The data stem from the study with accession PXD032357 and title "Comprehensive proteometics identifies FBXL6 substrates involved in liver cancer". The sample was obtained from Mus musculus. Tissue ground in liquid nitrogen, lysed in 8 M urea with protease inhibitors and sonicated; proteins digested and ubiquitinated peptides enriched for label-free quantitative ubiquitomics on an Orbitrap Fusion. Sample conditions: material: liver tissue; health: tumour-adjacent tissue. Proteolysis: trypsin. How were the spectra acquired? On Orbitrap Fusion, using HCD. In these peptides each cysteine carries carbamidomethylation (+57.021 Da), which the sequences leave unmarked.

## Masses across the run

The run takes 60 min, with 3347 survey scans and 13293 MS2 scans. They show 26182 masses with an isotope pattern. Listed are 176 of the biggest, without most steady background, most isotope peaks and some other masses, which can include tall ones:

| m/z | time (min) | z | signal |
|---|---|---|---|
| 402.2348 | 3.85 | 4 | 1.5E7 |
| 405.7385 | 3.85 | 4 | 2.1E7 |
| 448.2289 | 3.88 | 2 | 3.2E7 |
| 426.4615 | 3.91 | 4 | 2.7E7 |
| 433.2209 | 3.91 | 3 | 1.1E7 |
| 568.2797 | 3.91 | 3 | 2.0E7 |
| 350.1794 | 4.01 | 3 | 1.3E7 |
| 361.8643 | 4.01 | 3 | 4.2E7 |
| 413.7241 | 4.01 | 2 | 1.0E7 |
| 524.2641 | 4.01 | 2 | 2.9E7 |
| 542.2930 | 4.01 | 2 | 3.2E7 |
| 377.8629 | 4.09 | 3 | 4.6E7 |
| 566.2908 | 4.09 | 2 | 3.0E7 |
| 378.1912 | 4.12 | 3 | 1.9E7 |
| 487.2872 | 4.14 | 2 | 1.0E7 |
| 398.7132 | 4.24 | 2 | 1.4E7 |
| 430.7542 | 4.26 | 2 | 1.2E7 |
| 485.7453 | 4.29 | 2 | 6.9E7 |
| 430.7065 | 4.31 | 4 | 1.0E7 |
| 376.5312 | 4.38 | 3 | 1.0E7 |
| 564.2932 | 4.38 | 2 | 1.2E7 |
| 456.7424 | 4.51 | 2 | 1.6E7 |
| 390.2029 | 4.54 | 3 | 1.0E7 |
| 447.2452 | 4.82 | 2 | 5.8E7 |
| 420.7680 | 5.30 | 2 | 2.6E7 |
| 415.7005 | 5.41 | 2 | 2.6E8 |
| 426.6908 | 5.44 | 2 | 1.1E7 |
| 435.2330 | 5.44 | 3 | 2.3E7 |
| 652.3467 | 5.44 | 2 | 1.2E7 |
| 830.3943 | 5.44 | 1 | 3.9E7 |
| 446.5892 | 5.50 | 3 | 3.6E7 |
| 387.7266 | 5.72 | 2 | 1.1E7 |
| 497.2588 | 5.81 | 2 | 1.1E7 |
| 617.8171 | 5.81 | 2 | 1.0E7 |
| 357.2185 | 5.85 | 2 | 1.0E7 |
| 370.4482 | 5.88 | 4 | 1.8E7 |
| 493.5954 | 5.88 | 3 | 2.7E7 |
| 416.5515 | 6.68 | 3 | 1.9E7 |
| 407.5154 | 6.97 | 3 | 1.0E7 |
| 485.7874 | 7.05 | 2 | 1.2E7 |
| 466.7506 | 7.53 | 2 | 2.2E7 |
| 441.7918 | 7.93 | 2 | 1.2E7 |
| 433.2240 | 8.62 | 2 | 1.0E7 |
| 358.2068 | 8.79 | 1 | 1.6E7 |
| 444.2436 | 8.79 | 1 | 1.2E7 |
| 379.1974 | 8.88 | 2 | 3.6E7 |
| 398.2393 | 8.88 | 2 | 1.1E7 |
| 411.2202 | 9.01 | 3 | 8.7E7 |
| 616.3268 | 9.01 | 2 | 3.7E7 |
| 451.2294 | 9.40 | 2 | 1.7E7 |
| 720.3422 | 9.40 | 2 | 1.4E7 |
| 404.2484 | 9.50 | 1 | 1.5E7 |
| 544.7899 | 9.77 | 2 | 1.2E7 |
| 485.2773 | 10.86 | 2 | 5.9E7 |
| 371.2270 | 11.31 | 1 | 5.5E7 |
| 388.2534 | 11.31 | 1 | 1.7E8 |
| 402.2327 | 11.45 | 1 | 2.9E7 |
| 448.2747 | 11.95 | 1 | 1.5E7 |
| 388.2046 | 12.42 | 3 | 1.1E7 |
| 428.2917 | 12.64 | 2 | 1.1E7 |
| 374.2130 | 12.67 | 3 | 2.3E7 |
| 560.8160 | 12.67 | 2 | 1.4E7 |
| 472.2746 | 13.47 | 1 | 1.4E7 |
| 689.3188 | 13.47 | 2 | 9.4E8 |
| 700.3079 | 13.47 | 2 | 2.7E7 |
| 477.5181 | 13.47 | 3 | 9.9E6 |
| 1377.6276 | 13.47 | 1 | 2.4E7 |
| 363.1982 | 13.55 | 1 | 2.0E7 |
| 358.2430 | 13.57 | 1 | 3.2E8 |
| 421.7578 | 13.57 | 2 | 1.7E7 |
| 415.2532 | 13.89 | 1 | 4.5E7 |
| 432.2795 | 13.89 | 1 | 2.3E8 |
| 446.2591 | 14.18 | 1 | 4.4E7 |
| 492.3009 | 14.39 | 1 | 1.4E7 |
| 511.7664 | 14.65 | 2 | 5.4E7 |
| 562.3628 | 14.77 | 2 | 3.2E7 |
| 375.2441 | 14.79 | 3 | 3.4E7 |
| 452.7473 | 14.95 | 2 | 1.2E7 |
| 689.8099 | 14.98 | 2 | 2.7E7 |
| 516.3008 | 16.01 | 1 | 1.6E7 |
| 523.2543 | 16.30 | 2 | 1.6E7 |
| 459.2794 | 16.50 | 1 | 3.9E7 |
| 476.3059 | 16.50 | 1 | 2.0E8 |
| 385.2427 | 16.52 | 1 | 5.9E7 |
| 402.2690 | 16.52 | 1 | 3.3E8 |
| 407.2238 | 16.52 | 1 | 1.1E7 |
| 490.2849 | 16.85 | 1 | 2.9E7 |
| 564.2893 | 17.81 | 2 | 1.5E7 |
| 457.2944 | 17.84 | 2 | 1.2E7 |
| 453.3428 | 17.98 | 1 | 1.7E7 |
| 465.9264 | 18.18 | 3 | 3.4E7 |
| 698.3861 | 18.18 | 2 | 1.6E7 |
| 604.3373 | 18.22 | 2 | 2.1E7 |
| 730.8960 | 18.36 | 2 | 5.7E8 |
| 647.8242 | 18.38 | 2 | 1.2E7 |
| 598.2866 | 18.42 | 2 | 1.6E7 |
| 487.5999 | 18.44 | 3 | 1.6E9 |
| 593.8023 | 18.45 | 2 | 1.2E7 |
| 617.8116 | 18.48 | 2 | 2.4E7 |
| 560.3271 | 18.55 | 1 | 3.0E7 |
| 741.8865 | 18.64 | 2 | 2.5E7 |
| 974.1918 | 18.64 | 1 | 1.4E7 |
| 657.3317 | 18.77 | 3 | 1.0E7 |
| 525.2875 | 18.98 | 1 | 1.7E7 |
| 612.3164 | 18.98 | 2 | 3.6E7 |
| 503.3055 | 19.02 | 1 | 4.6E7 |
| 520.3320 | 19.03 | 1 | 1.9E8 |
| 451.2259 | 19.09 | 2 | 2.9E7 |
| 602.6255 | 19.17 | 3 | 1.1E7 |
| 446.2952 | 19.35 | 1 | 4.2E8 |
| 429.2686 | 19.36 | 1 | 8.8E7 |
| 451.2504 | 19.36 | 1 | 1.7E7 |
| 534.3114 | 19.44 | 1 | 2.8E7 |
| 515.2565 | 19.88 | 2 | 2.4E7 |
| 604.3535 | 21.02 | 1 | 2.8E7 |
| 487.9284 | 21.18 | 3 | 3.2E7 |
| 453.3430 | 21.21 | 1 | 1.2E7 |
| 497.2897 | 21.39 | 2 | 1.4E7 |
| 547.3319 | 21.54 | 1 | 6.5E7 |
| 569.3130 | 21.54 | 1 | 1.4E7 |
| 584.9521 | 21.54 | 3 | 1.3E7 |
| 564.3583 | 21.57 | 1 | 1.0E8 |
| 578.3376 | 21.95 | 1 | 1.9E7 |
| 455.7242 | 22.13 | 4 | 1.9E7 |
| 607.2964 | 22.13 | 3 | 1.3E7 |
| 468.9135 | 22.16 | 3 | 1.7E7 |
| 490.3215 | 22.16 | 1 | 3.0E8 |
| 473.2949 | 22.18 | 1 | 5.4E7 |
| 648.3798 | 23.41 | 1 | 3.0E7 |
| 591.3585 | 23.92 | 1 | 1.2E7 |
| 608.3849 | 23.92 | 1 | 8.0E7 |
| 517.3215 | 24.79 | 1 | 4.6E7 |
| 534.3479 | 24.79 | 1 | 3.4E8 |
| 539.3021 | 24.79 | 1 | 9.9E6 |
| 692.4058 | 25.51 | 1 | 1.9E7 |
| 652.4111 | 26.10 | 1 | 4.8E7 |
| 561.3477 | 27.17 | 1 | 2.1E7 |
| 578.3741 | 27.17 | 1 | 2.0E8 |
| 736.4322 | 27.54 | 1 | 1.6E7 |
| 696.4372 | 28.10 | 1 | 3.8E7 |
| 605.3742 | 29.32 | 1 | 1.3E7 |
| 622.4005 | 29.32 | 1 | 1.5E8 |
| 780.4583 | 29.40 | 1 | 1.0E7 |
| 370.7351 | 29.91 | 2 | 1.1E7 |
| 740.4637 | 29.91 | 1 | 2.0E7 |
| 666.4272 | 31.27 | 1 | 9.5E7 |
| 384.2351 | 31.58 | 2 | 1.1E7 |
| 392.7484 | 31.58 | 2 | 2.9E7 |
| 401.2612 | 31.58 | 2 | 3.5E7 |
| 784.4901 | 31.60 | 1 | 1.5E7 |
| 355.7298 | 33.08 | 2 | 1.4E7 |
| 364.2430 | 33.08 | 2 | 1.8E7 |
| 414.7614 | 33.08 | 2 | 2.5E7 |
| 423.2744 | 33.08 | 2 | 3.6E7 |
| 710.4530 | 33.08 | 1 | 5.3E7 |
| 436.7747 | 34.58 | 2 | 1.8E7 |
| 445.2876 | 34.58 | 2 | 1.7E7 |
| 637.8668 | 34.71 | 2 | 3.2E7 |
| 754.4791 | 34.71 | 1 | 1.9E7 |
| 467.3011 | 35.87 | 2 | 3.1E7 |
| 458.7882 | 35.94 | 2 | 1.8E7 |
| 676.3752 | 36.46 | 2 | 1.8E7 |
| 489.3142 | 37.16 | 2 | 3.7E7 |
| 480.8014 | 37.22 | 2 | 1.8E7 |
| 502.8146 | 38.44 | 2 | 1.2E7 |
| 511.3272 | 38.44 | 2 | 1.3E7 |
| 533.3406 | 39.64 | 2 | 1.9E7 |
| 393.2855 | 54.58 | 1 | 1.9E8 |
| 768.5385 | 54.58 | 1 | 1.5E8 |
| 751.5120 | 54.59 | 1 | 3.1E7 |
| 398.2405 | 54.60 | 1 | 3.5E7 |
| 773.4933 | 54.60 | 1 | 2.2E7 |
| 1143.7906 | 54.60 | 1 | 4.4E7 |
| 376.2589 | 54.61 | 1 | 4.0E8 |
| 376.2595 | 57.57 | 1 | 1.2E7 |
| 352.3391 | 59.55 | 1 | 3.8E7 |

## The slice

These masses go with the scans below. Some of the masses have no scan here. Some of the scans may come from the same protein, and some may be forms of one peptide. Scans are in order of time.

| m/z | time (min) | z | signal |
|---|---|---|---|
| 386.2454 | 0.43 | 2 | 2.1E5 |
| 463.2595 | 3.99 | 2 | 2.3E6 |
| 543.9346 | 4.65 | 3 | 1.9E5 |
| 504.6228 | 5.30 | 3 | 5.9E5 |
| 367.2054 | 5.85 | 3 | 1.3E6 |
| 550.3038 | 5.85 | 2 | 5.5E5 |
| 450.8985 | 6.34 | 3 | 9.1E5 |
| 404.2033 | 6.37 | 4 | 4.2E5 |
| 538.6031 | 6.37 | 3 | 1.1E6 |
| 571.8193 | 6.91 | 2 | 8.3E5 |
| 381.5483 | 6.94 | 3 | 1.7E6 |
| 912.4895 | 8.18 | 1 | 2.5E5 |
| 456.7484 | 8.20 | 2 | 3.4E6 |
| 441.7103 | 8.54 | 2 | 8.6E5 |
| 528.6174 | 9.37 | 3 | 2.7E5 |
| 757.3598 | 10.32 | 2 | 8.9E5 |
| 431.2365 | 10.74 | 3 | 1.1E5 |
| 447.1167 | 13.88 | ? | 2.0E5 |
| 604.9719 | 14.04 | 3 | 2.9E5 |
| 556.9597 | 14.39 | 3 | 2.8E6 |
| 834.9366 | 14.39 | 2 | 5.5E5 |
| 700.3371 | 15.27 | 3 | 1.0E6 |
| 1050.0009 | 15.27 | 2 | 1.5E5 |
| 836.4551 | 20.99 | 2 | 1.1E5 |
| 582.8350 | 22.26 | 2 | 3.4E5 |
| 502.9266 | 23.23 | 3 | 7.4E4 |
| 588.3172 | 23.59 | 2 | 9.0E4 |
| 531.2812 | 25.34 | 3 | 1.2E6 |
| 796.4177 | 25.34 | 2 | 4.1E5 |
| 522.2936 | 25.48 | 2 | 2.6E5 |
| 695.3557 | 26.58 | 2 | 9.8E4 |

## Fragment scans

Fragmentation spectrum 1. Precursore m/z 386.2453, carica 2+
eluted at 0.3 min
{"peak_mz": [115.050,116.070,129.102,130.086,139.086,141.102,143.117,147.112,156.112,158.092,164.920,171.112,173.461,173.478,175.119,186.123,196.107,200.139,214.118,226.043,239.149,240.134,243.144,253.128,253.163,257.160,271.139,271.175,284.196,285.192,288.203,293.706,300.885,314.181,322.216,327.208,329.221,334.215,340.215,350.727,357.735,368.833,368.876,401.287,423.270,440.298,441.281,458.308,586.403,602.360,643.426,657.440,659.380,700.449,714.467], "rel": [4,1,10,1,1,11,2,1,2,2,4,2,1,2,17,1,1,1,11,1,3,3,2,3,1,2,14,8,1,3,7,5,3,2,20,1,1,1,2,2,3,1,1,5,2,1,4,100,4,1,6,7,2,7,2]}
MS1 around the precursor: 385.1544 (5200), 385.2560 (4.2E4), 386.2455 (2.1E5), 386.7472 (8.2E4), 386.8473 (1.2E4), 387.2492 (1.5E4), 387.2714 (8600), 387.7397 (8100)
Suggested sequence: NAKVALR
How sure: likely
Alternative assignments: ANKVLAR - unlikely
Ion assignments (top candidate):
- 143.117: internal VA-CO
- 158.092: a2
- 171.112: internal VA
- 175.119: y1
- 200.139: internal AK
- 271.175: y2-NH3
- 284.196: internal VAL
- 285.192: y5-NH3 2+
- 288.203: y2
- 293.706: y5 2+
- 314.181: b3
- 329.221: y6 2+
- 440.298: y4-H2O
- 441.281: y4-NH3
- 458.308: y4
- 586.403: y5
- 657.440: y6

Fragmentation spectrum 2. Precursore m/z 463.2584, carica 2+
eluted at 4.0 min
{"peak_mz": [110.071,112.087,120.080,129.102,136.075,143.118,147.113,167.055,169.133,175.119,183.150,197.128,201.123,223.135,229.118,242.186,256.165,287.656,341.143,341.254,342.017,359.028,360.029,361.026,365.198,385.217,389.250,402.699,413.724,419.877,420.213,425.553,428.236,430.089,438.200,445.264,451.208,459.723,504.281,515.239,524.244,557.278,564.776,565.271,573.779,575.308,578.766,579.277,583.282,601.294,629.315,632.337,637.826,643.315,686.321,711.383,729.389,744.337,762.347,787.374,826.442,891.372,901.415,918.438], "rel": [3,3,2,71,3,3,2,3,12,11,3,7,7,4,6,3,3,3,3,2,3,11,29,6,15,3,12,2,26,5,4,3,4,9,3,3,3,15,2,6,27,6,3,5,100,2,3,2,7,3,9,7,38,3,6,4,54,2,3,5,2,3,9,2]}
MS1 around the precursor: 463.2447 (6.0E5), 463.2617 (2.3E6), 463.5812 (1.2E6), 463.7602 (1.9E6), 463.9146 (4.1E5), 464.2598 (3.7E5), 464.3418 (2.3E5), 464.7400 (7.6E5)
Suggested sequence: VPPGADK(gg)K
How sure: confident
Ion assignments:
- 129.102: y1-H2O
- 147.113: y1
- 169.133: a2
- 197.128: b2
- 341.143: internal PGAD
- 365.198: y6 2+
- 389.250: y2
- 413.724: y7 2+
- 438.200: internal PPGAD
- 504.281: y3
- 583.282: internal PGADK(gg)
- 632.337: y5
- 711.383: y6-H2O
- 729.389: y6
- 826.442: y7

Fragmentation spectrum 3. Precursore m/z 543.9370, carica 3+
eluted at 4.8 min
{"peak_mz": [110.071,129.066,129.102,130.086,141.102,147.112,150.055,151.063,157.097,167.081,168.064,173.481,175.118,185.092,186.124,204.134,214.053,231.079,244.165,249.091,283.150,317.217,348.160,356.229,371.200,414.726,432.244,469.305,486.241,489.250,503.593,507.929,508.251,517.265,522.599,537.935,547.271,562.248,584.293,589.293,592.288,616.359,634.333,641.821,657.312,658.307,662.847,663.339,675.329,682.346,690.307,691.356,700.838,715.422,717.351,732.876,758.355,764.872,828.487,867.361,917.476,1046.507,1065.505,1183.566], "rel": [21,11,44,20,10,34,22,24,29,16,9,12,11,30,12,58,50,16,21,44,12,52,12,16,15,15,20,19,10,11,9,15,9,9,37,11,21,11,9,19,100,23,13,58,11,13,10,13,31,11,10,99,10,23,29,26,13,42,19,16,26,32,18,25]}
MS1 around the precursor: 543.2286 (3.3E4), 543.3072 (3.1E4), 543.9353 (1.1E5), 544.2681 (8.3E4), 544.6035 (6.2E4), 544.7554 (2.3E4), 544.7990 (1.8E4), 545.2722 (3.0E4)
Suggested sequence: TM(ox)VVHEK(gg)QDDLGK
How sure: confident
Ion assignments:
- 110.071: imm H
- 129.102: y1-H2O
- 130.086: y1-NH3
- 147.112: y1
- 185.092: b2-CH4SO
- 186.124: y2-H2O
- 204.134: y2
- 231.079: b2-H2O
- 249.091: b2
- 317.217: y3
- 348.160: b3
- 371.200: internal K(gg)Q
- 432.244: y4
- 522.599: parent-CH4SO 3+
- 537.935: parent-H2O 3+
- 547.271: y5
- 592.288: y9 2+
- 641.821: y10 2+
- 658.307: y6-NH3
- 675.329: y6
- 682.346: y11-H2O 2+
- 691.356: y11 2+
- 732.876: y12-CH4SO 2+
- 764.872: y12 2+
- 1046.507: y8
- 1065.505: b8-H2O
- 1183.566: y9

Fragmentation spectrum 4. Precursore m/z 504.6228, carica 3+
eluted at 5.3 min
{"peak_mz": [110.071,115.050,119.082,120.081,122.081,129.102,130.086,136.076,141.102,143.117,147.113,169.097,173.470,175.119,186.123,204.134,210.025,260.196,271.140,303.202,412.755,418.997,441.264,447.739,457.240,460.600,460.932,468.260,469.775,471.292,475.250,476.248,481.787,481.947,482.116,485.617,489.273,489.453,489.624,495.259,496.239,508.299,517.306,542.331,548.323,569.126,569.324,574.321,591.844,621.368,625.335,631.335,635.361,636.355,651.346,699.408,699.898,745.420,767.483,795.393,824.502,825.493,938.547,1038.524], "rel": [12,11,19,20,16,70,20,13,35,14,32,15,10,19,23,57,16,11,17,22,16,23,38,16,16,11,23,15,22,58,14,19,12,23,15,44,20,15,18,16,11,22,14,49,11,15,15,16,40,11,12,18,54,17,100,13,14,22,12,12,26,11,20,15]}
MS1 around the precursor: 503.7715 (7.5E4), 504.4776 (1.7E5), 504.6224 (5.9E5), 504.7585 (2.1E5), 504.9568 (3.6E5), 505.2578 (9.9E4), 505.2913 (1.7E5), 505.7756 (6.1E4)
Suggested sequence: KSSATVGPK(gg)APAVGK
How sure: probable
Ion assignments:
- 129.102: y1-H2O
- 130.086: y1-NH3
- 147.113: y1
- 186.123: y2-H2O
- 204.134: y2
- 303.202: y3
- 441.264: y8 2+
- 457.240: b5-H2O
- 468.260: internal GPK(gg)A
- 469.775: y9 2+
- 471.292: y5
- 475.250: b5
- 542.331: y6
- 574.321: b6
- 631.335: b7
- 938.547: y9

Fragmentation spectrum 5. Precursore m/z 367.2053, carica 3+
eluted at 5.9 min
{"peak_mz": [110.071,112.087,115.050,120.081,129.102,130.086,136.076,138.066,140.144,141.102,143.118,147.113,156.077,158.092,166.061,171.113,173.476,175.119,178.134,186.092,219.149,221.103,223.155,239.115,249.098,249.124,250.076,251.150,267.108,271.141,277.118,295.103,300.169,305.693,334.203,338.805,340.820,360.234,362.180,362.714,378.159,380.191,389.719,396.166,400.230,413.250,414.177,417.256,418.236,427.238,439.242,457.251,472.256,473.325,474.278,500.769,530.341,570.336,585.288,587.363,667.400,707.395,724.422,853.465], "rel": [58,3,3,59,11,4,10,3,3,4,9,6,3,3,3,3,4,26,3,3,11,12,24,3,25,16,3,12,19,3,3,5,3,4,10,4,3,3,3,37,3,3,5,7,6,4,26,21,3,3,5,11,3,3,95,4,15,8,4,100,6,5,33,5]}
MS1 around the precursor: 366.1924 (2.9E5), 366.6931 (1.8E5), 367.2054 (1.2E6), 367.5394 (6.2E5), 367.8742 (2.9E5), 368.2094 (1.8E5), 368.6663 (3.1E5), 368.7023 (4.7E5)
Suggested sequence: VFEHIGK(gg)R
How sure: confident
Ion assignments:
- 110.071: imm H
- 112.087: imm R-NH3
- 120.081: imm F
- 143.118: internal IG-CO
- 158.092: y1-NH3
- 171.113: internal IG
- 175.119: y1
- 219.149: a2
- 223.155: internal HI-CO
- 239.115: internal EH-CO
- 249.098: internal EH-H2O
- 249.124: internal FE-CO
- 251.150: internal HI
- 267.108: internal EH
- 277.118: internal FE
- 300.169: internal GK(gg)
- 362.180: internal EHI-H2O
- 362.714: y5 2+
- 380.191: internal EHI
- 396.166: internal FEH-H2O
- 400.230: y2-NH3
- 413.250: internal IGK(gg)
- 414.177: internal FEH
- 417.256: y2
- 427.238: y6 2+
- 457.251: y3-NH3
- 474.278: y3
- 500.769: y7 2+
- 570.336: y4-NH3
- 587.363: y4
- 707.395: y5-NH3
- 724.422: y5
- 853.465: y6

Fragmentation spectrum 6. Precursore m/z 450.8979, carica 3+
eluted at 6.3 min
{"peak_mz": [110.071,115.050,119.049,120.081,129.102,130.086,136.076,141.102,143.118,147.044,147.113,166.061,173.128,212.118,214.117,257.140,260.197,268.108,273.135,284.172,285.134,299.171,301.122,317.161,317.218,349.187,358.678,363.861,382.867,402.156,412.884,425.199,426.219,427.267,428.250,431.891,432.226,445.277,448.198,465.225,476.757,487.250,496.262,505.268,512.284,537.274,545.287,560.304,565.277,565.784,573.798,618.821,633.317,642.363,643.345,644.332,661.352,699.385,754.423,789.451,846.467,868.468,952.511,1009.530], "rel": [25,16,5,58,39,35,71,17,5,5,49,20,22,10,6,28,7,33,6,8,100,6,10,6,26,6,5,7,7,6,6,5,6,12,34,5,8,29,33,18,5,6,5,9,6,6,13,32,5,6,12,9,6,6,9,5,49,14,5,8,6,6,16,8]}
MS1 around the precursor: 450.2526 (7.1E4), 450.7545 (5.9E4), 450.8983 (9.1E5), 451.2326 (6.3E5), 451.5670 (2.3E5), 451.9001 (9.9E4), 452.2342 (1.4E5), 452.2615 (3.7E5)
Suggested sequence: FHYK(gg)TDQGIK
How sure: confident
Ion assignments:
- 110.071: imm H
- 120.081: imm F
- 129.102: y1-H2O
- 130.086: y1-NH3
- 136.076: imm Y
- 147.113: y1
- 257.140: a2
- 260.197: y2
- 285.134: b2
- 299.171: internal QGI
- 317.218: y3
- 427.267: y4-H2O
- 428.250: y4-NH3
- 445.277: y4
- 448.198: b3
- 560.304: y5
- 643.345: y6-H2O
- 661.352: y6

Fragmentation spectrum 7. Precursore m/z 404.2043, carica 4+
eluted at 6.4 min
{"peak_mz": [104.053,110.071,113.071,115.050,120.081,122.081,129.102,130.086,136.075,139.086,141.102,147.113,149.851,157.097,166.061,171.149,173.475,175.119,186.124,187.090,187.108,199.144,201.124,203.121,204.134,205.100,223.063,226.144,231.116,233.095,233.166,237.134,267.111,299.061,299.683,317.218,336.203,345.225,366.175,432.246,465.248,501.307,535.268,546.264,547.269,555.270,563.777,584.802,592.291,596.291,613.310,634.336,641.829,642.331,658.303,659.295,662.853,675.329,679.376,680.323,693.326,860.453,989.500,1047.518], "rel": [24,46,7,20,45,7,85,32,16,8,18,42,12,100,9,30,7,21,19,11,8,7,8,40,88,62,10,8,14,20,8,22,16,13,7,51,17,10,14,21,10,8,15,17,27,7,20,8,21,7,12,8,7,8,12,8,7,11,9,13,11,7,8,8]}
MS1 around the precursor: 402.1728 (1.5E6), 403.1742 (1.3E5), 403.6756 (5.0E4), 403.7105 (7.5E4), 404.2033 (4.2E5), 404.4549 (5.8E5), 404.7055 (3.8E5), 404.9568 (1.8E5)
Compared with scan 3, this peptide measures about 16.00 Da lighter. Shared peaks include that scan's y1, y2, y3, y4, y5, y6, y9 2+ and y10 2+. Shifted by that mass: scan 3's b2 to 233.095.
Suggested sequence: TMVVHEK(gg)QDDLGK
How sure: confident
Ion assignments:
- 104.053: imm M
- 110.071: imm H
- 129.102: y1-H2O
- 130.086: y1-NH3
- 147.113: y1
- 186.124: y2-H2O
- 187.108: y2-NH3
- 204.134: y2
- 205.100: a2
- 233.095: b2
- 317.218: y3
- 336.203: internal VVH
- 366.175: internal VHE
- 432.246: y4
- 465.248: internal VVHE
- 547.269: y5
- 592.291: y9 2+
- 641.829: y10 2+
- 642.331: y10 2+ M+1
- 658.303: y6-NH3
- 675.329: y6

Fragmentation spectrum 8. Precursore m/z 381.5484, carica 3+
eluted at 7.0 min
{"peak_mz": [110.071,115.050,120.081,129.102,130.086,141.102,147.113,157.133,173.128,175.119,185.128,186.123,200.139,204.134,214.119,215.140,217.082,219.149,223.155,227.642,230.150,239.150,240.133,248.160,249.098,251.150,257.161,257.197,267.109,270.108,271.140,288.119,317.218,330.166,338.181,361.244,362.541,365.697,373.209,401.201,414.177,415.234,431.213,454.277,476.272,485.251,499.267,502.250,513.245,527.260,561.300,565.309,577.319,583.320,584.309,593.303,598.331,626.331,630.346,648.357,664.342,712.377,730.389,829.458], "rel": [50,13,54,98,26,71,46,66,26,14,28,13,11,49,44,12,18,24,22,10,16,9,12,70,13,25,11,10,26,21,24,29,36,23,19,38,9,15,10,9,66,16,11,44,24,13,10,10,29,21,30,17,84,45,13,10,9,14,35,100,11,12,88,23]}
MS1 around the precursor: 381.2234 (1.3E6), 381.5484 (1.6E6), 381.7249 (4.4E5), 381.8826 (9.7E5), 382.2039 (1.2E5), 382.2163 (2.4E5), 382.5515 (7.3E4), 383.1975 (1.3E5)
Suggested sequence: AK(gg)VFEHIGK
How sure: confident
Ion assignments:
- 110.071: imm H
- 120.081: imm F
- 129.102: y1-H2O
- 130.086: y1-NH3
- 147.113: y1
- 186.123: y2-H2O
- 204.134: y2
- 227.642: y4 2+
- 317.218: y3
- 365.697: y6 2+
- 414.177: internal FEH
- 415.234: y7 2+
- 454.277: y4
- 513.245: internal VFEH
- 527.260: internal FEHI
- 565.309: y5-H2O
- 583.320: y5
- 712.377: y6-H2O
- 730.389: y6
- 829.458: y7

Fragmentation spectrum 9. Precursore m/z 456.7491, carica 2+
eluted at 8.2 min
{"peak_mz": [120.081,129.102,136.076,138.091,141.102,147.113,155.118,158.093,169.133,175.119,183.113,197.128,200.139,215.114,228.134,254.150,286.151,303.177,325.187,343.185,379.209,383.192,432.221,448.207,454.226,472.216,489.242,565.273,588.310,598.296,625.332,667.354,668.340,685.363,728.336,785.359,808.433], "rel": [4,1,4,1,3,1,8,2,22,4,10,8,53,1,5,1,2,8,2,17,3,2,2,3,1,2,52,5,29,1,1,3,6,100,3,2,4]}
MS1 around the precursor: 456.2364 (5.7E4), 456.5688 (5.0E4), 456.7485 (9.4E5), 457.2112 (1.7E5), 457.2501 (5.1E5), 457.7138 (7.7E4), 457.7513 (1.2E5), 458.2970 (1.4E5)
Suggested sequence: NLPVGEAGR
How sure: confident
Ion assignments:
- 158.093: y1-NH3
- 169.133: internal PV-CO
- 175.119: y1
- 197.128: internal PV
- 200.139: a2
- 215.114: y2-NH3
- 228.134: b2
- 254.150: internal PVG
- 286.151: y3-NH3
- 303.177: y3
- 325.187: b3
- 343.185: y7 2+
- 383.192: internal PVGE
- 432.221: y4
- 454.226: internal PVGEA
- 472.216: y5-NH3
- 489.242: y5
- 588.310: y6
- 667.354: y7-H2O
- 668.340: y7-NH3
- 685.363: y7

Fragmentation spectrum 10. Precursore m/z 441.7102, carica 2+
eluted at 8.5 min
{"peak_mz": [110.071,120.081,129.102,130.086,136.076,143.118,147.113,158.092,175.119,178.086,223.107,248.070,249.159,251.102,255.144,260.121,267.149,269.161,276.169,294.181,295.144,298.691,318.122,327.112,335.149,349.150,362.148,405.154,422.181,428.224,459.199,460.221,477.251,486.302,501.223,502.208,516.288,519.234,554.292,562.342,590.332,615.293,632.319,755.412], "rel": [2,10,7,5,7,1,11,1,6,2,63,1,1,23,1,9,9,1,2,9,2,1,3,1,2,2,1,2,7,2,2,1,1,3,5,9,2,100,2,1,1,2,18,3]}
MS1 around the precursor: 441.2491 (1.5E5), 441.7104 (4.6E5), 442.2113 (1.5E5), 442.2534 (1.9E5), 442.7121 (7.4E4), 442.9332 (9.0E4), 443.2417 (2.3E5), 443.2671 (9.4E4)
Suggested sequence: SYIPSCR
How sure: confident
Ion assignments:
- 136.076: imm Y
- 158.092: y1-NH3
- 175.119: y1
- 223.107: a2
- 248.070: internal SC
- 251.102: b2
- 260.121: y4 2+
- 318.122: y2-NH3
- 335.149: y2
- 405.154: y3-NH3
- 422.181: y3
- 501.223: y4-H2O
- 502.208: y4-NH3
- 519.234: y4
- 615.293: y5-NH3
- 632.319: y5

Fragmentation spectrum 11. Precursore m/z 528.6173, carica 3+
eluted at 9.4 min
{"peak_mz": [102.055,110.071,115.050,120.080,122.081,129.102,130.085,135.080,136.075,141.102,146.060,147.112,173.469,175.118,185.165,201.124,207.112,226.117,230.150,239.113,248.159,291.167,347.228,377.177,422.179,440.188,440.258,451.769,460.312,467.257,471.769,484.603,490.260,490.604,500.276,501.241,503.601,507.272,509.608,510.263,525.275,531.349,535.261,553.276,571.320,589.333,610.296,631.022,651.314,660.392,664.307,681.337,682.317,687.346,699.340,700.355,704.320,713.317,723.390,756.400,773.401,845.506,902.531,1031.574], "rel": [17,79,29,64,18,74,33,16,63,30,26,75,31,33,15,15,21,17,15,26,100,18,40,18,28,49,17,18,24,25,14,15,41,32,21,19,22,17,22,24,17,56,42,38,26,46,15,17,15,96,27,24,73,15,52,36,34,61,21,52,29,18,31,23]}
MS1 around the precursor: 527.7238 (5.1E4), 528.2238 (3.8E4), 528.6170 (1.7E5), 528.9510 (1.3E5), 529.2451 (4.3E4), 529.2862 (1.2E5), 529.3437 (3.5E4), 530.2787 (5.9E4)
Suggested sequence: HTNSLEK(gg)EALVTK
How sure: confident
Ion assignments:
- 102.055: imm E
- 110.071: imm H
- 129.102: y1-H2O
- 130.085: y1-NH3
- 147.112: y1
- 201.124: internal SL
- 230.150: y2-H2O
- 239.113: b2
- 248.159: y2
- 347.228: y3
- 422.179: b4-H2O
- 440.188: b4
- 451.769: y7 2+
- 460.312: y4
- 525.275: a5
- 531.349: y5
- 535.261: b5-H2O
- 553.276: b5
- 660.392: y6
- 664.307: b6-H2O
- 682.317: b6
- 902.531: y7
- 1031.574: y8

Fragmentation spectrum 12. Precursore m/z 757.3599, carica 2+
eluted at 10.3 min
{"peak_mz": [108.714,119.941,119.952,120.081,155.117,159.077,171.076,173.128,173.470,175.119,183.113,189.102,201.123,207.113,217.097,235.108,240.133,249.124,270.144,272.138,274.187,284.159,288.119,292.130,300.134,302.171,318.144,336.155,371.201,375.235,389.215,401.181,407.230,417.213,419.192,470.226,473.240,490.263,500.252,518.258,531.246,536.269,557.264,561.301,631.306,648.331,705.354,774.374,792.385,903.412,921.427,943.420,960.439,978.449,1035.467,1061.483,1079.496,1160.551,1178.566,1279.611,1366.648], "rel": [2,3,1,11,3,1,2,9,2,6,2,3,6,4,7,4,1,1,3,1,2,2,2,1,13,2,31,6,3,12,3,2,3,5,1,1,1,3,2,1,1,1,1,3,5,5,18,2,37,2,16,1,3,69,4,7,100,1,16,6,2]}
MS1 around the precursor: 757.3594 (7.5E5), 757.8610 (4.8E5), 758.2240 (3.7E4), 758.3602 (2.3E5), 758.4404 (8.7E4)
Suggested sequence: FSTVTGESGSADTVR
How sure: confident
Ion assignments:
- 120.081: imm F
- 159.077: internal TG
- 173.128: internal TV-CO
- 175.119: y1
- 183.113: internal TV-H2O
- 201.123: internal TV
- 207.113: a2
- 217.097: b2-H2O
- 235.108: b2
- 274.187: y2
- 284.159: internal TVT-H2O
- 288.119: internal TGE
- 302.171: internal TVT
- 318.144: b3-H2O
- 336.155: b3
- 375.235: y3
- 417.213: b4-H2O
- 473.240: y4-NH3
- 490.263: y4
- 518.258: b5-H2O
- 531.246: y11-H2O 2+
- 536.269: b5
- 561.301: y5
- 631.306: y6-NH3
- 648.331: y6
- 705.354: y7
- 774.374: y8-H2O
- 792.385: y8
- 903.412: y9-H2O
- 921.427: y9
- 960.439: y10-H2O
- 978.449: y10
- 1061.483: y11-H2O
- 1079.496: y11
- 1160.551: y12-H2O
- 1178.566: y12
- 1279.611: y13
- 1366.648: y14

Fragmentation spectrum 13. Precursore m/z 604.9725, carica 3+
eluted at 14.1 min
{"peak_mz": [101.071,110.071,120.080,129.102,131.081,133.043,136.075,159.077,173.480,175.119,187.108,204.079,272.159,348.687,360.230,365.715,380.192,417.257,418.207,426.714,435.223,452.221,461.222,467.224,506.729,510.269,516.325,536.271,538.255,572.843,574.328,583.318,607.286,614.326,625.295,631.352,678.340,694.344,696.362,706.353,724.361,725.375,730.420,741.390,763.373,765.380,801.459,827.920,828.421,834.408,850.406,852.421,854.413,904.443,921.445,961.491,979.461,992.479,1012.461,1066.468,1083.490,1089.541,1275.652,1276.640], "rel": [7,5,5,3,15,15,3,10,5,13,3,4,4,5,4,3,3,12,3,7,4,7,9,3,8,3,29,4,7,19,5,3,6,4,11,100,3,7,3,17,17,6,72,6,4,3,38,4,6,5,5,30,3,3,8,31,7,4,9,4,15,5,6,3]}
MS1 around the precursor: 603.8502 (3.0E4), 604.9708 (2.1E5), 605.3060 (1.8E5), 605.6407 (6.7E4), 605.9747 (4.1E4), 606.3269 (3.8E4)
Suggested sequence: SALEHSVQCAVDVK(gg)R
How sure: confident
Ion assignments:
- 101.071: imm Q
- 110.071: imm H
- 131.081: a2
- 133.043: imm C(cam)
- 159.077: b2
- 175.119: y1
- 187.108: internal SV
- 272.159: b3
- 365.715: y5 2+
- 380.192: internal LEH
- 417.257: y2
- 418.207: b8-NH3 2+
- 426.714: b8 2+
- 467.224: internal LEHS
- 506.729: b9 2+
- 510.269: a5
- 516.325: y3
- 536.271: y8-H2O 2+
- 538.255: b5
- 607.286: b6-H2O
- 614.326: y4-NH3
- 625.295: b6
- 631.352: y4
- 706.353: b7-H2O
- 724.361: b7
- 730.420: y5
- 801.459: y6
- 827.920: y13 2+
- 828.421: y13 2+ M+1
- 834.408: b8-H2O
- 852.421: b8
- 961.491: y7
- 1012.461: b9
- 1066.468: b10-NH3
- 1083.490: b10
- 1089.541: y8
- 1275.652: y10

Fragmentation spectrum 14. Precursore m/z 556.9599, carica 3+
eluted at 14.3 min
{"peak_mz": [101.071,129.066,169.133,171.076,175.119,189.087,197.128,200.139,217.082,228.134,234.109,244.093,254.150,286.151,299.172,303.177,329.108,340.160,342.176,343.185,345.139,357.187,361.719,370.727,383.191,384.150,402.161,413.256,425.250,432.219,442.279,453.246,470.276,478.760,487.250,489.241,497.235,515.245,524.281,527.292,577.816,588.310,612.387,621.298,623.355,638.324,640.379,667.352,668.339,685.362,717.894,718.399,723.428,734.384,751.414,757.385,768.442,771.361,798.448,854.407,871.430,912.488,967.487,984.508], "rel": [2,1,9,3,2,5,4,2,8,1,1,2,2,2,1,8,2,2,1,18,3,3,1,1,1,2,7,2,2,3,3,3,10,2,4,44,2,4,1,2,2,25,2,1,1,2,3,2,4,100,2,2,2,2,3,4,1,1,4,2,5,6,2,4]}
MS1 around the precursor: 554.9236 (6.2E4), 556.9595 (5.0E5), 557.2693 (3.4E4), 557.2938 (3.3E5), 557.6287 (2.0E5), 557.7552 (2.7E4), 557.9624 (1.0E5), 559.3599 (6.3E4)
Against scan 9, this peptide measures about 756.37 Da heavier. The peaks in common include scan 9's y1, y3, y4, y5, y6, y7 and y7 2+. Moved by the same mass: that scan's b2 to 984.508 (b8 here).
Suggested sequence: TDQGIK(gg)NLPVGEAGR
How sure: confident
Ion assignments:
- 101.071: imm Q
- 129.066: internal AG
- 169.133: internal PV-CO
- 175.119: y1
- 189.087: a2
- 197.128: internal PV
- 200.139: internal NL-CO
- 217.082: b2
- 228.134: internal NL
- 244.093: internal DQ
- 254.150: internal PVG
- 286.151: y3-NH3
- 299.172: internal QGI
- 303.177: y3
- 343.185: y7 2+
- 345.139: b3
- 357.187: internal K(gg)N
- 383.191: internal PVGE
- 384.150: b4-H2O
- 402.161: b4
- 432.219: y4
- 487.250: a5
- 489.241: y5
- 497.235: b5-H2O
- 515.245: b5
- 527.292: internal GIK(gg)N
- 577.816: y10 2+
- 588.310: y6
- 667.352: y7-H2O
- 668.339: y7-NH3
- 685.362: y7
- 717.894: y13-H2O 2+
- 718.399: y13-H2O 2+ M+1
- 757.385: b6
- 798.448: y8
- 854.407: b7-NH3
- 871.430: b7
- 912.488: y9
- 967.487: b8-NH3
- 984.508: b8

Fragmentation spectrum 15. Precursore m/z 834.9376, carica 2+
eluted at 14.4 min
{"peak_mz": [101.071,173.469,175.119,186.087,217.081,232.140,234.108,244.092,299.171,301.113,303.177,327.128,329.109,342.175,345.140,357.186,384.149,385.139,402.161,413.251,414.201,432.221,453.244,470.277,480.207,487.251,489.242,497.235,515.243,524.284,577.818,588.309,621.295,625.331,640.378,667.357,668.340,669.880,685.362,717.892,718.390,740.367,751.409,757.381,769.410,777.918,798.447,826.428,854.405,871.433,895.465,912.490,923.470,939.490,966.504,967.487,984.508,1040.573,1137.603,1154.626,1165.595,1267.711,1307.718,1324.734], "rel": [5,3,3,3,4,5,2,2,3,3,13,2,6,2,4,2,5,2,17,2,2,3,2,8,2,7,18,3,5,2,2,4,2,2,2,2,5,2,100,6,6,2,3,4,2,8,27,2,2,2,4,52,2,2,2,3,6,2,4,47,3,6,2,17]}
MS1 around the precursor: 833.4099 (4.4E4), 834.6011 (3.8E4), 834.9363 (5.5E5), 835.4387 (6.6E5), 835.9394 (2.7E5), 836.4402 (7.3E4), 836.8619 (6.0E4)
The same neutral mass as scan 14, in a different charge state and at about the same time. The peaks in common include scan 14's y3, y4, y5, y6, y7, y8, y9 and y10 2+.
Suggested sequence: TDQGIK(gg)NLPVGEAGR
How sure: confident
Ion assignments:
- 101.071: imm Q
- 175.119: y1
- 186.087: internal QG
- 217.081: b2
- 232.140: y2
- 244.092: internal DQ
- 299.171: internal QGI
- 301.113: internal DQG
- 303.177: y3
- 327.128: b3-H2O
- 345.140: b3
- 357.186: internal K(gg)N
- 384.149: b4-H2O
- 385.139: b4-NH3
- 402.161: b4
- 413.251: internal GIK(gg)
- 414.201: internal DQGI
- 432.221: y4
- 487.251: a5
- 489.242: y5
- 497.235: b5-H2O
- 515.243: b5
- 577.818: y10 2+
- 588.309: y6
- 667.357: y7-H2O
- 668.340: y7-NH3
- 685.362: y7
- 717.892: y13-H2O 2+
- 718.390: y13-NH3 2+
- 757.381: b6
- 798.447: y8
- 826.428: parent-NH3 2+
- 854.405: b7-NH3
- 871.433: b7
- 895.465: y9-NH3
- 912.490: y9
- 966.504: b8-H2O
- 967.487: b8-NH3
- 984.508: b8
- 1137.603: y10-NH3
- 1154.626: y10
- 1267.711: y11
- 1324.734: y12

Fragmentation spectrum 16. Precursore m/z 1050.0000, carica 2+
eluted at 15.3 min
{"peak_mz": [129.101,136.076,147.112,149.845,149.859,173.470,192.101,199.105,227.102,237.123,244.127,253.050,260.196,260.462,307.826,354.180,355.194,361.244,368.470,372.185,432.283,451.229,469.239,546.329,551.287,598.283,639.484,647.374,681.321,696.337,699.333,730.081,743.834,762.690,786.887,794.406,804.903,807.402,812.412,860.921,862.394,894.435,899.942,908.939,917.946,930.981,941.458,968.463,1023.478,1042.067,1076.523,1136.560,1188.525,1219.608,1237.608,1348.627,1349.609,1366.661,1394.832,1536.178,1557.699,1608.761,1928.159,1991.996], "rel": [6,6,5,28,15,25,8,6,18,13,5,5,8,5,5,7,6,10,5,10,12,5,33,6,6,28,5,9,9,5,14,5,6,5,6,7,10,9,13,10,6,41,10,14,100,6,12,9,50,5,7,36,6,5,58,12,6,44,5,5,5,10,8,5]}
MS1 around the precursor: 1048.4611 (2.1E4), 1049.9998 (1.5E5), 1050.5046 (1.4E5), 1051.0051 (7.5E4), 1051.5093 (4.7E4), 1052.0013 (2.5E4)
Suggested sequence: YTPEK(gg)ETLESCTNATLK
How sure: confident
Ion assignments:
- 129.101: y1-H2O
- 136.076: imm Y
- 147.112: y1
- 227.102: internal PE
- 237.123: a2
- 260.196: y2
- 354.180: internal EK(gg)-H2O
- 361.244: y3
- 372.185: internal EK(gg)
- 432.283: y4
- 451.229: internal PEK(gg)-H2O
- 469.239: internal PEK(gg)
- 546.329: y5
- 598.283: internal PEK(gg)E
- 647.374: y6
- 699.333: internal PEK(gg)ET
- 804.903: y13 2+
- 807.402: y7
- 812.412: internal PEK(gg)ETL
- 862.394: b6
- 894.435: y8
- 908.939: y15-H2O 2+
- 917.946: y15 2+
- 968.463: y16 2+
- 1023.478: y9
- 1076.523: b8
- 1136.560: y10
- 1188.525: b9-NH3
- 1219.608: y11-H2O
- 1237.608: y11
- 1348.627: y12-H2O
- 1349.609: y12-NH3
- 1366.661: y12

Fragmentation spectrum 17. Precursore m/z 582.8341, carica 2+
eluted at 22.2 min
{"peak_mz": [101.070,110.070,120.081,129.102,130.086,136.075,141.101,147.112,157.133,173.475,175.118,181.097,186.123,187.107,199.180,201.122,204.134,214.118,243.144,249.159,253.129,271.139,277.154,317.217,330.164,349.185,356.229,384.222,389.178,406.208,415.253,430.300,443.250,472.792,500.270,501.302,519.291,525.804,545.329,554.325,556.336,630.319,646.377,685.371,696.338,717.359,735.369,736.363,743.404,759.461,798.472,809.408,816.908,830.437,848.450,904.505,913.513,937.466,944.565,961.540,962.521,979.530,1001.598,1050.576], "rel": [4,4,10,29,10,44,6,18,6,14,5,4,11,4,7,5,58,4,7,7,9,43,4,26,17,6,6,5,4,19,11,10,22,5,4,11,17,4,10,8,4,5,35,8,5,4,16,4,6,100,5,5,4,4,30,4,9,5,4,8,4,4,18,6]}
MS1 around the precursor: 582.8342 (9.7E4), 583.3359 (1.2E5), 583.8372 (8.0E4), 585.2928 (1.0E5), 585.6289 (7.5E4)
Suggested sequence: YK(gg)ITDIIGK
How sure: confident
Ion assignments:
- 129.102: y1-H2O
- 130.086: y1-NH3
- 136.075: imm Y
- 147.112: y1
- 186.123: y2-H2O
- 187.107: y2-NH3
- 204.134: y2
- 317.217: y3
- 330.164: internal ITD
- 356.229: internal K(gg)I
- 389.178: b2-NH3
- 406.208: b2
- 430.300: y4
- 443.250: internal ITDI
- 501.302: y8 2+
- 519.291: b3
- 545.329: y5
- 646.377: y6
- 717.359: b5-H2O
- 735.369: b5
- 759.461: y7
- 830.437: b6-H2O
- 848.450: b6
- 961.540: b7
- 1001.598: y8

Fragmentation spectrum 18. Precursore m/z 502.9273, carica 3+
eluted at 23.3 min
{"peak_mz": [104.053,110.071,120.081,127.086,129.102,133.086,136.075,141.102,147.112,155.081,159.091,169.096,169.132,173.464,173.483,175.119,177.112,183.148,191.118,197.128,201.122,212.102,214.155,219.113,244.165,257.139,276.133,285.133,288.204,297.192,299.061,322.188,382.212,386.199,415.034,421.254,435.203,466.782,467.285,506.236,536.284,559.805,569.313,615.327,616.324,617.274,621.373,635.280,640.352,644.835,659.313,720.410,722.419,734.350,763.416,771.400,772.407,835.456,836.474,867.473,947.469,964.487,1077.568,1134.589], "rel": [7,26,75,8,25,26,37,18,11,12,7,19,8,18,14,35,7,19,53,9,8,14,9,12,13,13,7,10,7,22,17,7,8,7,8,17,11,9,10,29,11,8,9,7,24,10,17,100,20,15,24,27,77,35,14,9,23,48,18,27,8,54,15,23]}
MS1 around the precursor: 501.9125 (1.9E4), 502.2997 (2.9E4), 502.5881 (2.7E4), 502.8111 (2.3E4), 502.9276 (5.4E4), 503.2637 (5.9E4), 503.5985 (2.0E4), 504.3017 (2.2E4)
Suggested sequence: AFGPGIEGK(gg)DVFR
How sure: confident
Ion assignments:
- 120.081: imm F
- 175.119: y1
- 191.118: a2
- 212.102: internal GPG
- 219.113: b2
- 276.133: b3
- 322.188: y2
- 421.254: y3
- 536.284: y4
- 616.324: y10 2+
- 644.835: y11 2+
- 964.487: y7
- 1077.568: y8
- 1134.589: y9

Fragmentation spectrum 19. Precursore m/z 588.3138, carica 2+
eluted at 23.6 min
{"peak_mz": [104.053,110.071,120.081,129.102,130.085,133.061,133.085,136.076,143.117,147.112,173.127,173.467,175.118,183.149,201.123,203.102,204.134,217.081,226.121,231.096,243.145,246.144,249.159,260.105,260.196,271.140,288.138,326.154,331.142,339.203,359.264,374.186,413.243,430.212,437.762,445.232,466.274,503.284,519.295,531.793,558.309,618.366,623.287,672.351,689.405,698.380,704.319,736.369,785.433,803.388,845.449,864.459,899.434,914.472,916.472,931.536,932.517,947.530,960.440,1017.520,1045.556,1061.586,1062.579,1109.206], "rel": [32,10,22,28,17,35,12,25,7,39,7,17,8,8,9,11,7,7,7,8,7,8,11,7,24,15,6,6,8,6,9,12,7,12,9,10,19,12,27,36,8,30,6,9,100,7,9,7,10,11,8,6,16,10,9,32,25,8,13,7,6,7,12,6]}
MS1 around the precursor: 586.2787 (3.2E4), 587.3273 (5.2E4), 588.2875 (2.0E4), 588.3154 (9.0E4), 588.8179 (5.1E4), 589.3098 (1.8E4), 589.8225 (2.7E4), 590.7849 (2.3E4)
Suggested sequence: (ac)-AMK(gg)AVCVLK
How sure: probable
Ion assignments:
- 104.053: imm M
- 129.102: y1-H2O
- 130.085: y1-NH3
- 147.112: y1
- 260.105: internal VC
- 260.196: y2
- 331.142: internal AVC
- 359.264: y3
- 374.186: internal MK(gg)
- 430.212: internal AVCV
- 466.274: y7 2+
- 519.295: y4
- 531.793: y8 2+
- 618.366: y5
- 689.405: y6
- 931.536: y7
- 1045.556: y8-NH3
- 1062.579: y8

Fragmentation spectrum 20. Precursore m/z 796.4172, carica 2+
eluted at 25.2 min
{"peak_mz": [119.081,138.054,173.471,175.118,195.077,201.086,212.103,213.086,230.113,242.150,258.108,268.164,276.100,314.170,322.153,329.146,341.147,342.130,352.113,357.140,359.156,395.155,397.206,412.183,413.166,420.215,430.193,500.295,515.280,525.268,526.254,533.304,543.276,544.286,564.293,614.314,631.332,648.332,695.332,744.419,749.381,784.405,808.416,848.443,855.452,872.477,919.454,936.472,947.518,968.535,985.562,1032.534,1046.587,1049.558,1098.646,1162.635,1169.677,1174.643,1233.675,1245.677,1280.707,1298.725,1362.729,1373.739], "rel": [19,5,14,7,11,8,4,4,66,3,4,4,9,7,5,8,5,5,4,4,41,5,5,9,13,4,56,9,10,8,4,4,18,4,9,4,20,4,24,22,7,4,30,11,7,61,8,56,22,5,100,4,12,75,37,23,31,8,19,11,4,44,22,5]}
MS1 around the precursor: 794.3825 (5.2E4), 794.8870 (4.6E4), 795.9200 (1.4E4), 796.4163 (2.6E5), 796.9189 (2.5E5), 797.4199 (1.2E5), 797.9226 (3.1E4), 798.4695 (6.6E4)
Suggested sequence: TQEAIIQIMK(gg)M(ox)R
How sure: confident
Ion assignments:
- 175.118: y1
- 201.086: internal EA
- 212.103: b2-H2O
- 213.086: b2-NH3
- 230.113: b2
- 242.150: internal IQ
- 258.108: internal QE
- 314.170: internal EAI
- 322.153: y2
- 329.146: internal QEA
- 341.147: b3-H2O
- 342.130: b3-NH3
- 359.156: b3
- 412.183: b4-H2O
- 413.166: b4-NH3
- 430.193: b4
- 500.295: y3-CH4SO
- 515.280: a5
- 525.268: b5-H2O
- 526.254: b5-NH3
- 543.276: b5
- 564.293: y3
- 631.332: y4-CH4SO
- 695.332: y4
- 744.419: y5-CH4SO
- 808.416: y5
- 872.477: y6-CH4SO
- 919.454: y6-NH3
- 936.472: y6
- 985.562: y7-CH4SO
- 1032.534: y7-NH3
- 1049.558: y7
- 1098.646: y8-CH4SO
- 1162.635: y8
- 1169.677: y9-CH4SO
- 1233.675: y9
- 1298.725: y10-CH4SO
- 1362.729: y10
Another precursor seems to contribute: AM(ox)GAAQVVVTDLSASR/2 at m/z 796.41, with b3 276.100, y5 533.304, y6 648.332, y7 749.381, y8 848.443, y9 947.518, y10 1046.587, y11 1174.643, y12 1245.677, y14 1373.739

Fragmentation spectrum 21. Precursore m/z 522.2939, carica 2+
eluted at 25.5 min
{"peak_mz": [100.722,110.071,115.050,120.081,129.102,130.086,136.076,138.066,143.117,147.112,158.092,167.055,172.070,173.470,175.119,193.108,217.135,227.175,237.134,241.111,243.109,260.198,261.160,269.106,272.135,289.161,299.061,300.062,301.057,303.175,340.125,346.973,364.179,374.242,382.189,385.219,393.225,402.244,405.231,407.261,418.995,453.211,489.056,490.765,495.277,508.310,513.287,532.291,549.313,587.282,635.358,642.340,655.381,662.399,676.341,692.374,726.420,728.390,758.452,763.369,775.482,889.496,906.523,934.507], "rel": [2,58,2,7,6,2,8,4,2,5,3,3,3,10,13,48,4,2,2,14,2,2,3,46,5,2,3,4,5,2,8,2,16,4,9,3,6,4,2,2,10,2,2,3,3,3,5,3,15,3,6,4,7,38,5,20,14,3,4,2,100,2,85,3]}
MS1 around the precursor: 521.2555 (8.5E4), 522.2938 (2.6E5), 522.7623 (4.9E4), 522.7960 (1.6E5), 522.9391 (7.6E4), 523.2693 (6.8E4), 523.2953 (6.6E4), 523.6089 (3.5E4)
Suggested sequence: HMILFLNR
How sure: confident
Ion assignments:
- 110.071: imm H
- 120.081: imm F
- 158.092: y1-NH3
- 175.119: y1
- 227.175: internal IL
- 241.111: a2
- 261.160: internal LF
- 269.106: b2
- 272.135: y2-NH3
- 289.161: y2
- 364.179: b3-H2O
- 374.242: internal ILF
- 382.189: b3
- 385.219: y3-NH3
- 402.244: y3
- 495.277: b4
- 513.287: parent-H2O 2+
- 532.291: y4-NH3
- 549.313: y4
- 642.340: b5
- 662.399: y5
- 758.452: y6-NH3
- 775.482: y6
- 889.496: y7-NH3
- 906.523: y7

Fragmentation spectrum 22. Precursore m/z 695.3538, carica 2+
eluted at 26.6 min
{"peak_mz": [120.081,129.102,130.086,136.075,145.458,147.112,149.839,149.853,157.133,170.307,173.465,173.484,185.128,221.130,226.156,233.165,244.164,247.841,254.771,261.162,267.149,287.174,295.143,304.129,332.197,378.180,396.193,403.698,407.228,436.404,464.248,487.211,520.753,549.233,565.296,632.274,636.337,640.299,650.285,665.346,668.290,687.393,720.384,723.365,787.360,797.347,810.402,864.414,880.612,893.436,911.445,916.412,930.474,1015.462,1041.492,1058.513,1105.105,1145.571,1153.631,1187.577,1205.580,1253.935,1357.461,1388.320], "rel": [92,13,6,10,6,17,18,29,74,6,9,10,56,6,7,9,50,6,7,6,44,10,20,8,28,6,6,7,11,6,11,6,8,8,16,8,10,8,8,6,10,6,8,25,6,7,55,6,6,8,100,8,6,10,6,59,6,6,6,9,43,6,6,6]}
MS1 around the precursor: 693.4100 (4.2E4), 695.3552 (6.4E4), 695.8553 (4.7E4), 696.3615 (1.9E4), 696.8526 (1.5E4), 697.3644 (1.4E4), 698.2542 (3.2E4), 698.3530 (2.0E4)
Suggested sequence: AIFFTSGTTGYPK
How sure: confident
Ion assignments:
- 120.081: imm F
- 129.102: y1-H2O
- 130.086: y1-NH3
- 136.075: imm Y
- 147.112: y1
- 157.133: a2
- 185.128: b2
- 226.156: y2-H2O
- 244.164: y2
- 267.149: internal FF-CO
- 295.143: internal FF
- 332.197: b3
- 378.180: internal FFT-H2O
- 396.193: internal FFT
- 407.228: y3
- 464.248: y4
- 520.753: y10-H2O 2+
- 565.296: y5
- 723.365: y7
- 810.402: y8
- 893.436: y9-H2O
- 911.445: y9
- 1041.492: y10-NH3
- 1058.513: y10
- 1187.577: y11-H2O
- 1205.580: y11

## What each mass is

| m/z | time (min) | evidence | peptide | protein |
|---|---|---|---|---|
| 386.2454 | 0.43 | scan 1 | NAKVALR (uncertain) | Acaca, if the peptide is right |
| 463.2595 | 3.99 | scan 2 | VPPGADK(gg)K | Rps10 |
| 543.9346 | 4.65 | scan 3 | TM(ox)VVHEK(gg)QDDLGK | Sod1 |
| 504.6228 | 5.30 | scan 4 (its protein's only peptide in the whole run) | KSSATVGPK(gg)APAVGK | H2ax (rests on one peptide) |
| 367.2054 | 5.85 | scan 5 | VFEHIGK(gg)R | Cat |
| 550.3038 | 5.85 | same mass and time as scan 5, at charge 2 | VFEHIGK(gg)R | Cat |
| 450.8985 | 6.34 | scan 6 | FHYK(gg)TDQGIK | Cat |
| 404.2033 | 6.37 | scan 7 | TMVVHEK(gg)QDDLGK | Sod1 |
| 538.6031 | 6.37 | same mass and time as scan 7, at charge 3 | TMVVHEK(gg)QDDLGK | Sod1 |
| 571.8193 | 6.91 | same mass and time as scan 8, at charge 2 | AK(gg)VFEHIGK | Cat |
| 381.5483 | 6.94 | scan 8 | AK(gg)VFEHIGK | Cat |
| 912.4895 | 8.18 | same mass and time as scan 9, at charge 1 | NLPVGEAGR | Cat |
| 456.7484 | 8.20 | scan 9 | NLPVGEAGR | Cat |
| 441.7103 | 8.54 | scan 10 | SYIPSCR | Acsm1 |
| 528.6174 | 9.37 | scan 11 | HTNSLEK(gg)EALVTK | Abcc3 |
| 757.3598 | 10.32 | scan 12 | FSTVTGESGSADTVR | Cat |
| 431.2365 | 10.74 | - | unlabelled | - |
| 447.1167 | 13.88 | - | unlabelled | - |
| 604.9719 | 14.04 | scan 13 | SALEHSVQCAVDVK(gg)R | Cat |
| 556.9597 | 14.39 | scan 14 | TDQGIK(gg)NLPVGEAGR | Cat |
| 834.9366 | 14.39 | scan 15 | TDQGIK(gg)NLPVGEAGR | Cat |
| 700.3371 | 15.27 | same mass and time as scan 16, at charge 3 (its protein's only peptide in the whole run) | YTPEK(gg)ETLESCTNATLK | Slc7a2 (rests on one peptide) |
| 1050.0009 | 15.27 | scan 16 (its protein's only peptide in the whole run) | YTPEK(gg)ETLESCTNATLK | Slc7a2 (rests on one peptide) |
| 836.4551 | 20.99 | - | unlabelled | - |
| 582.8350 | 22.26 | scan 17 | YK(gg)ITDIIGK | Acaca |
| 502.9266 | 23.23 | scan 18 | AFGPGIEGK(gg)DVFR | Flnb |
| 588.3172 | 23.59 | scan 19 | (ac)-AMK(gg)AVCVLK | Sod1 |
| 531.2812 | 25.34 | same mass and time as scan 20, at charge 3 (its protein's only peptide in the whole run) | TQEAIIQIMK(gg)M(ox)R | Cul5 (rests on one peptide) |
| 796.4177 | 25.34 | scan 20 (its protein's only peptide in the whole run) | TQEAIIQIMK(gg)M(ox)R | Cul5 (rests on one peptide) |
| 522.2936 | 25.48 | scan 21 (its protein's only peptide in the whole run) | HMILFLNR | Tgm1 (rests on one peptide) |
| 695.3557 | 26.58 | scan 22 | AIFFTSGTTGYPK | Acsm1 |

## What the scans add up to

- Scans 3, 7 and 19: 2 peptides of Superoxide dismutase [Cu-Zn] (Sod1, P08228). These scans cover residues 2-10 and 117-129 of its 154 residues.
- Scans 5, 6, 8, 9, 12, 13, 14 and 15: 7 peptides of Catalase (Cat, P24270). These scans cover residues 97-106, 113-127, 234-252 and 417-431 of its 527 residues.
- Scans 10 and 22: 2 peptides of Acyl-coenzyme A synthetase ACSM1, mitochondrial (Acsm1, Q91VA0). These scans cover residues 218-230 and 242-248 of its 573 residues.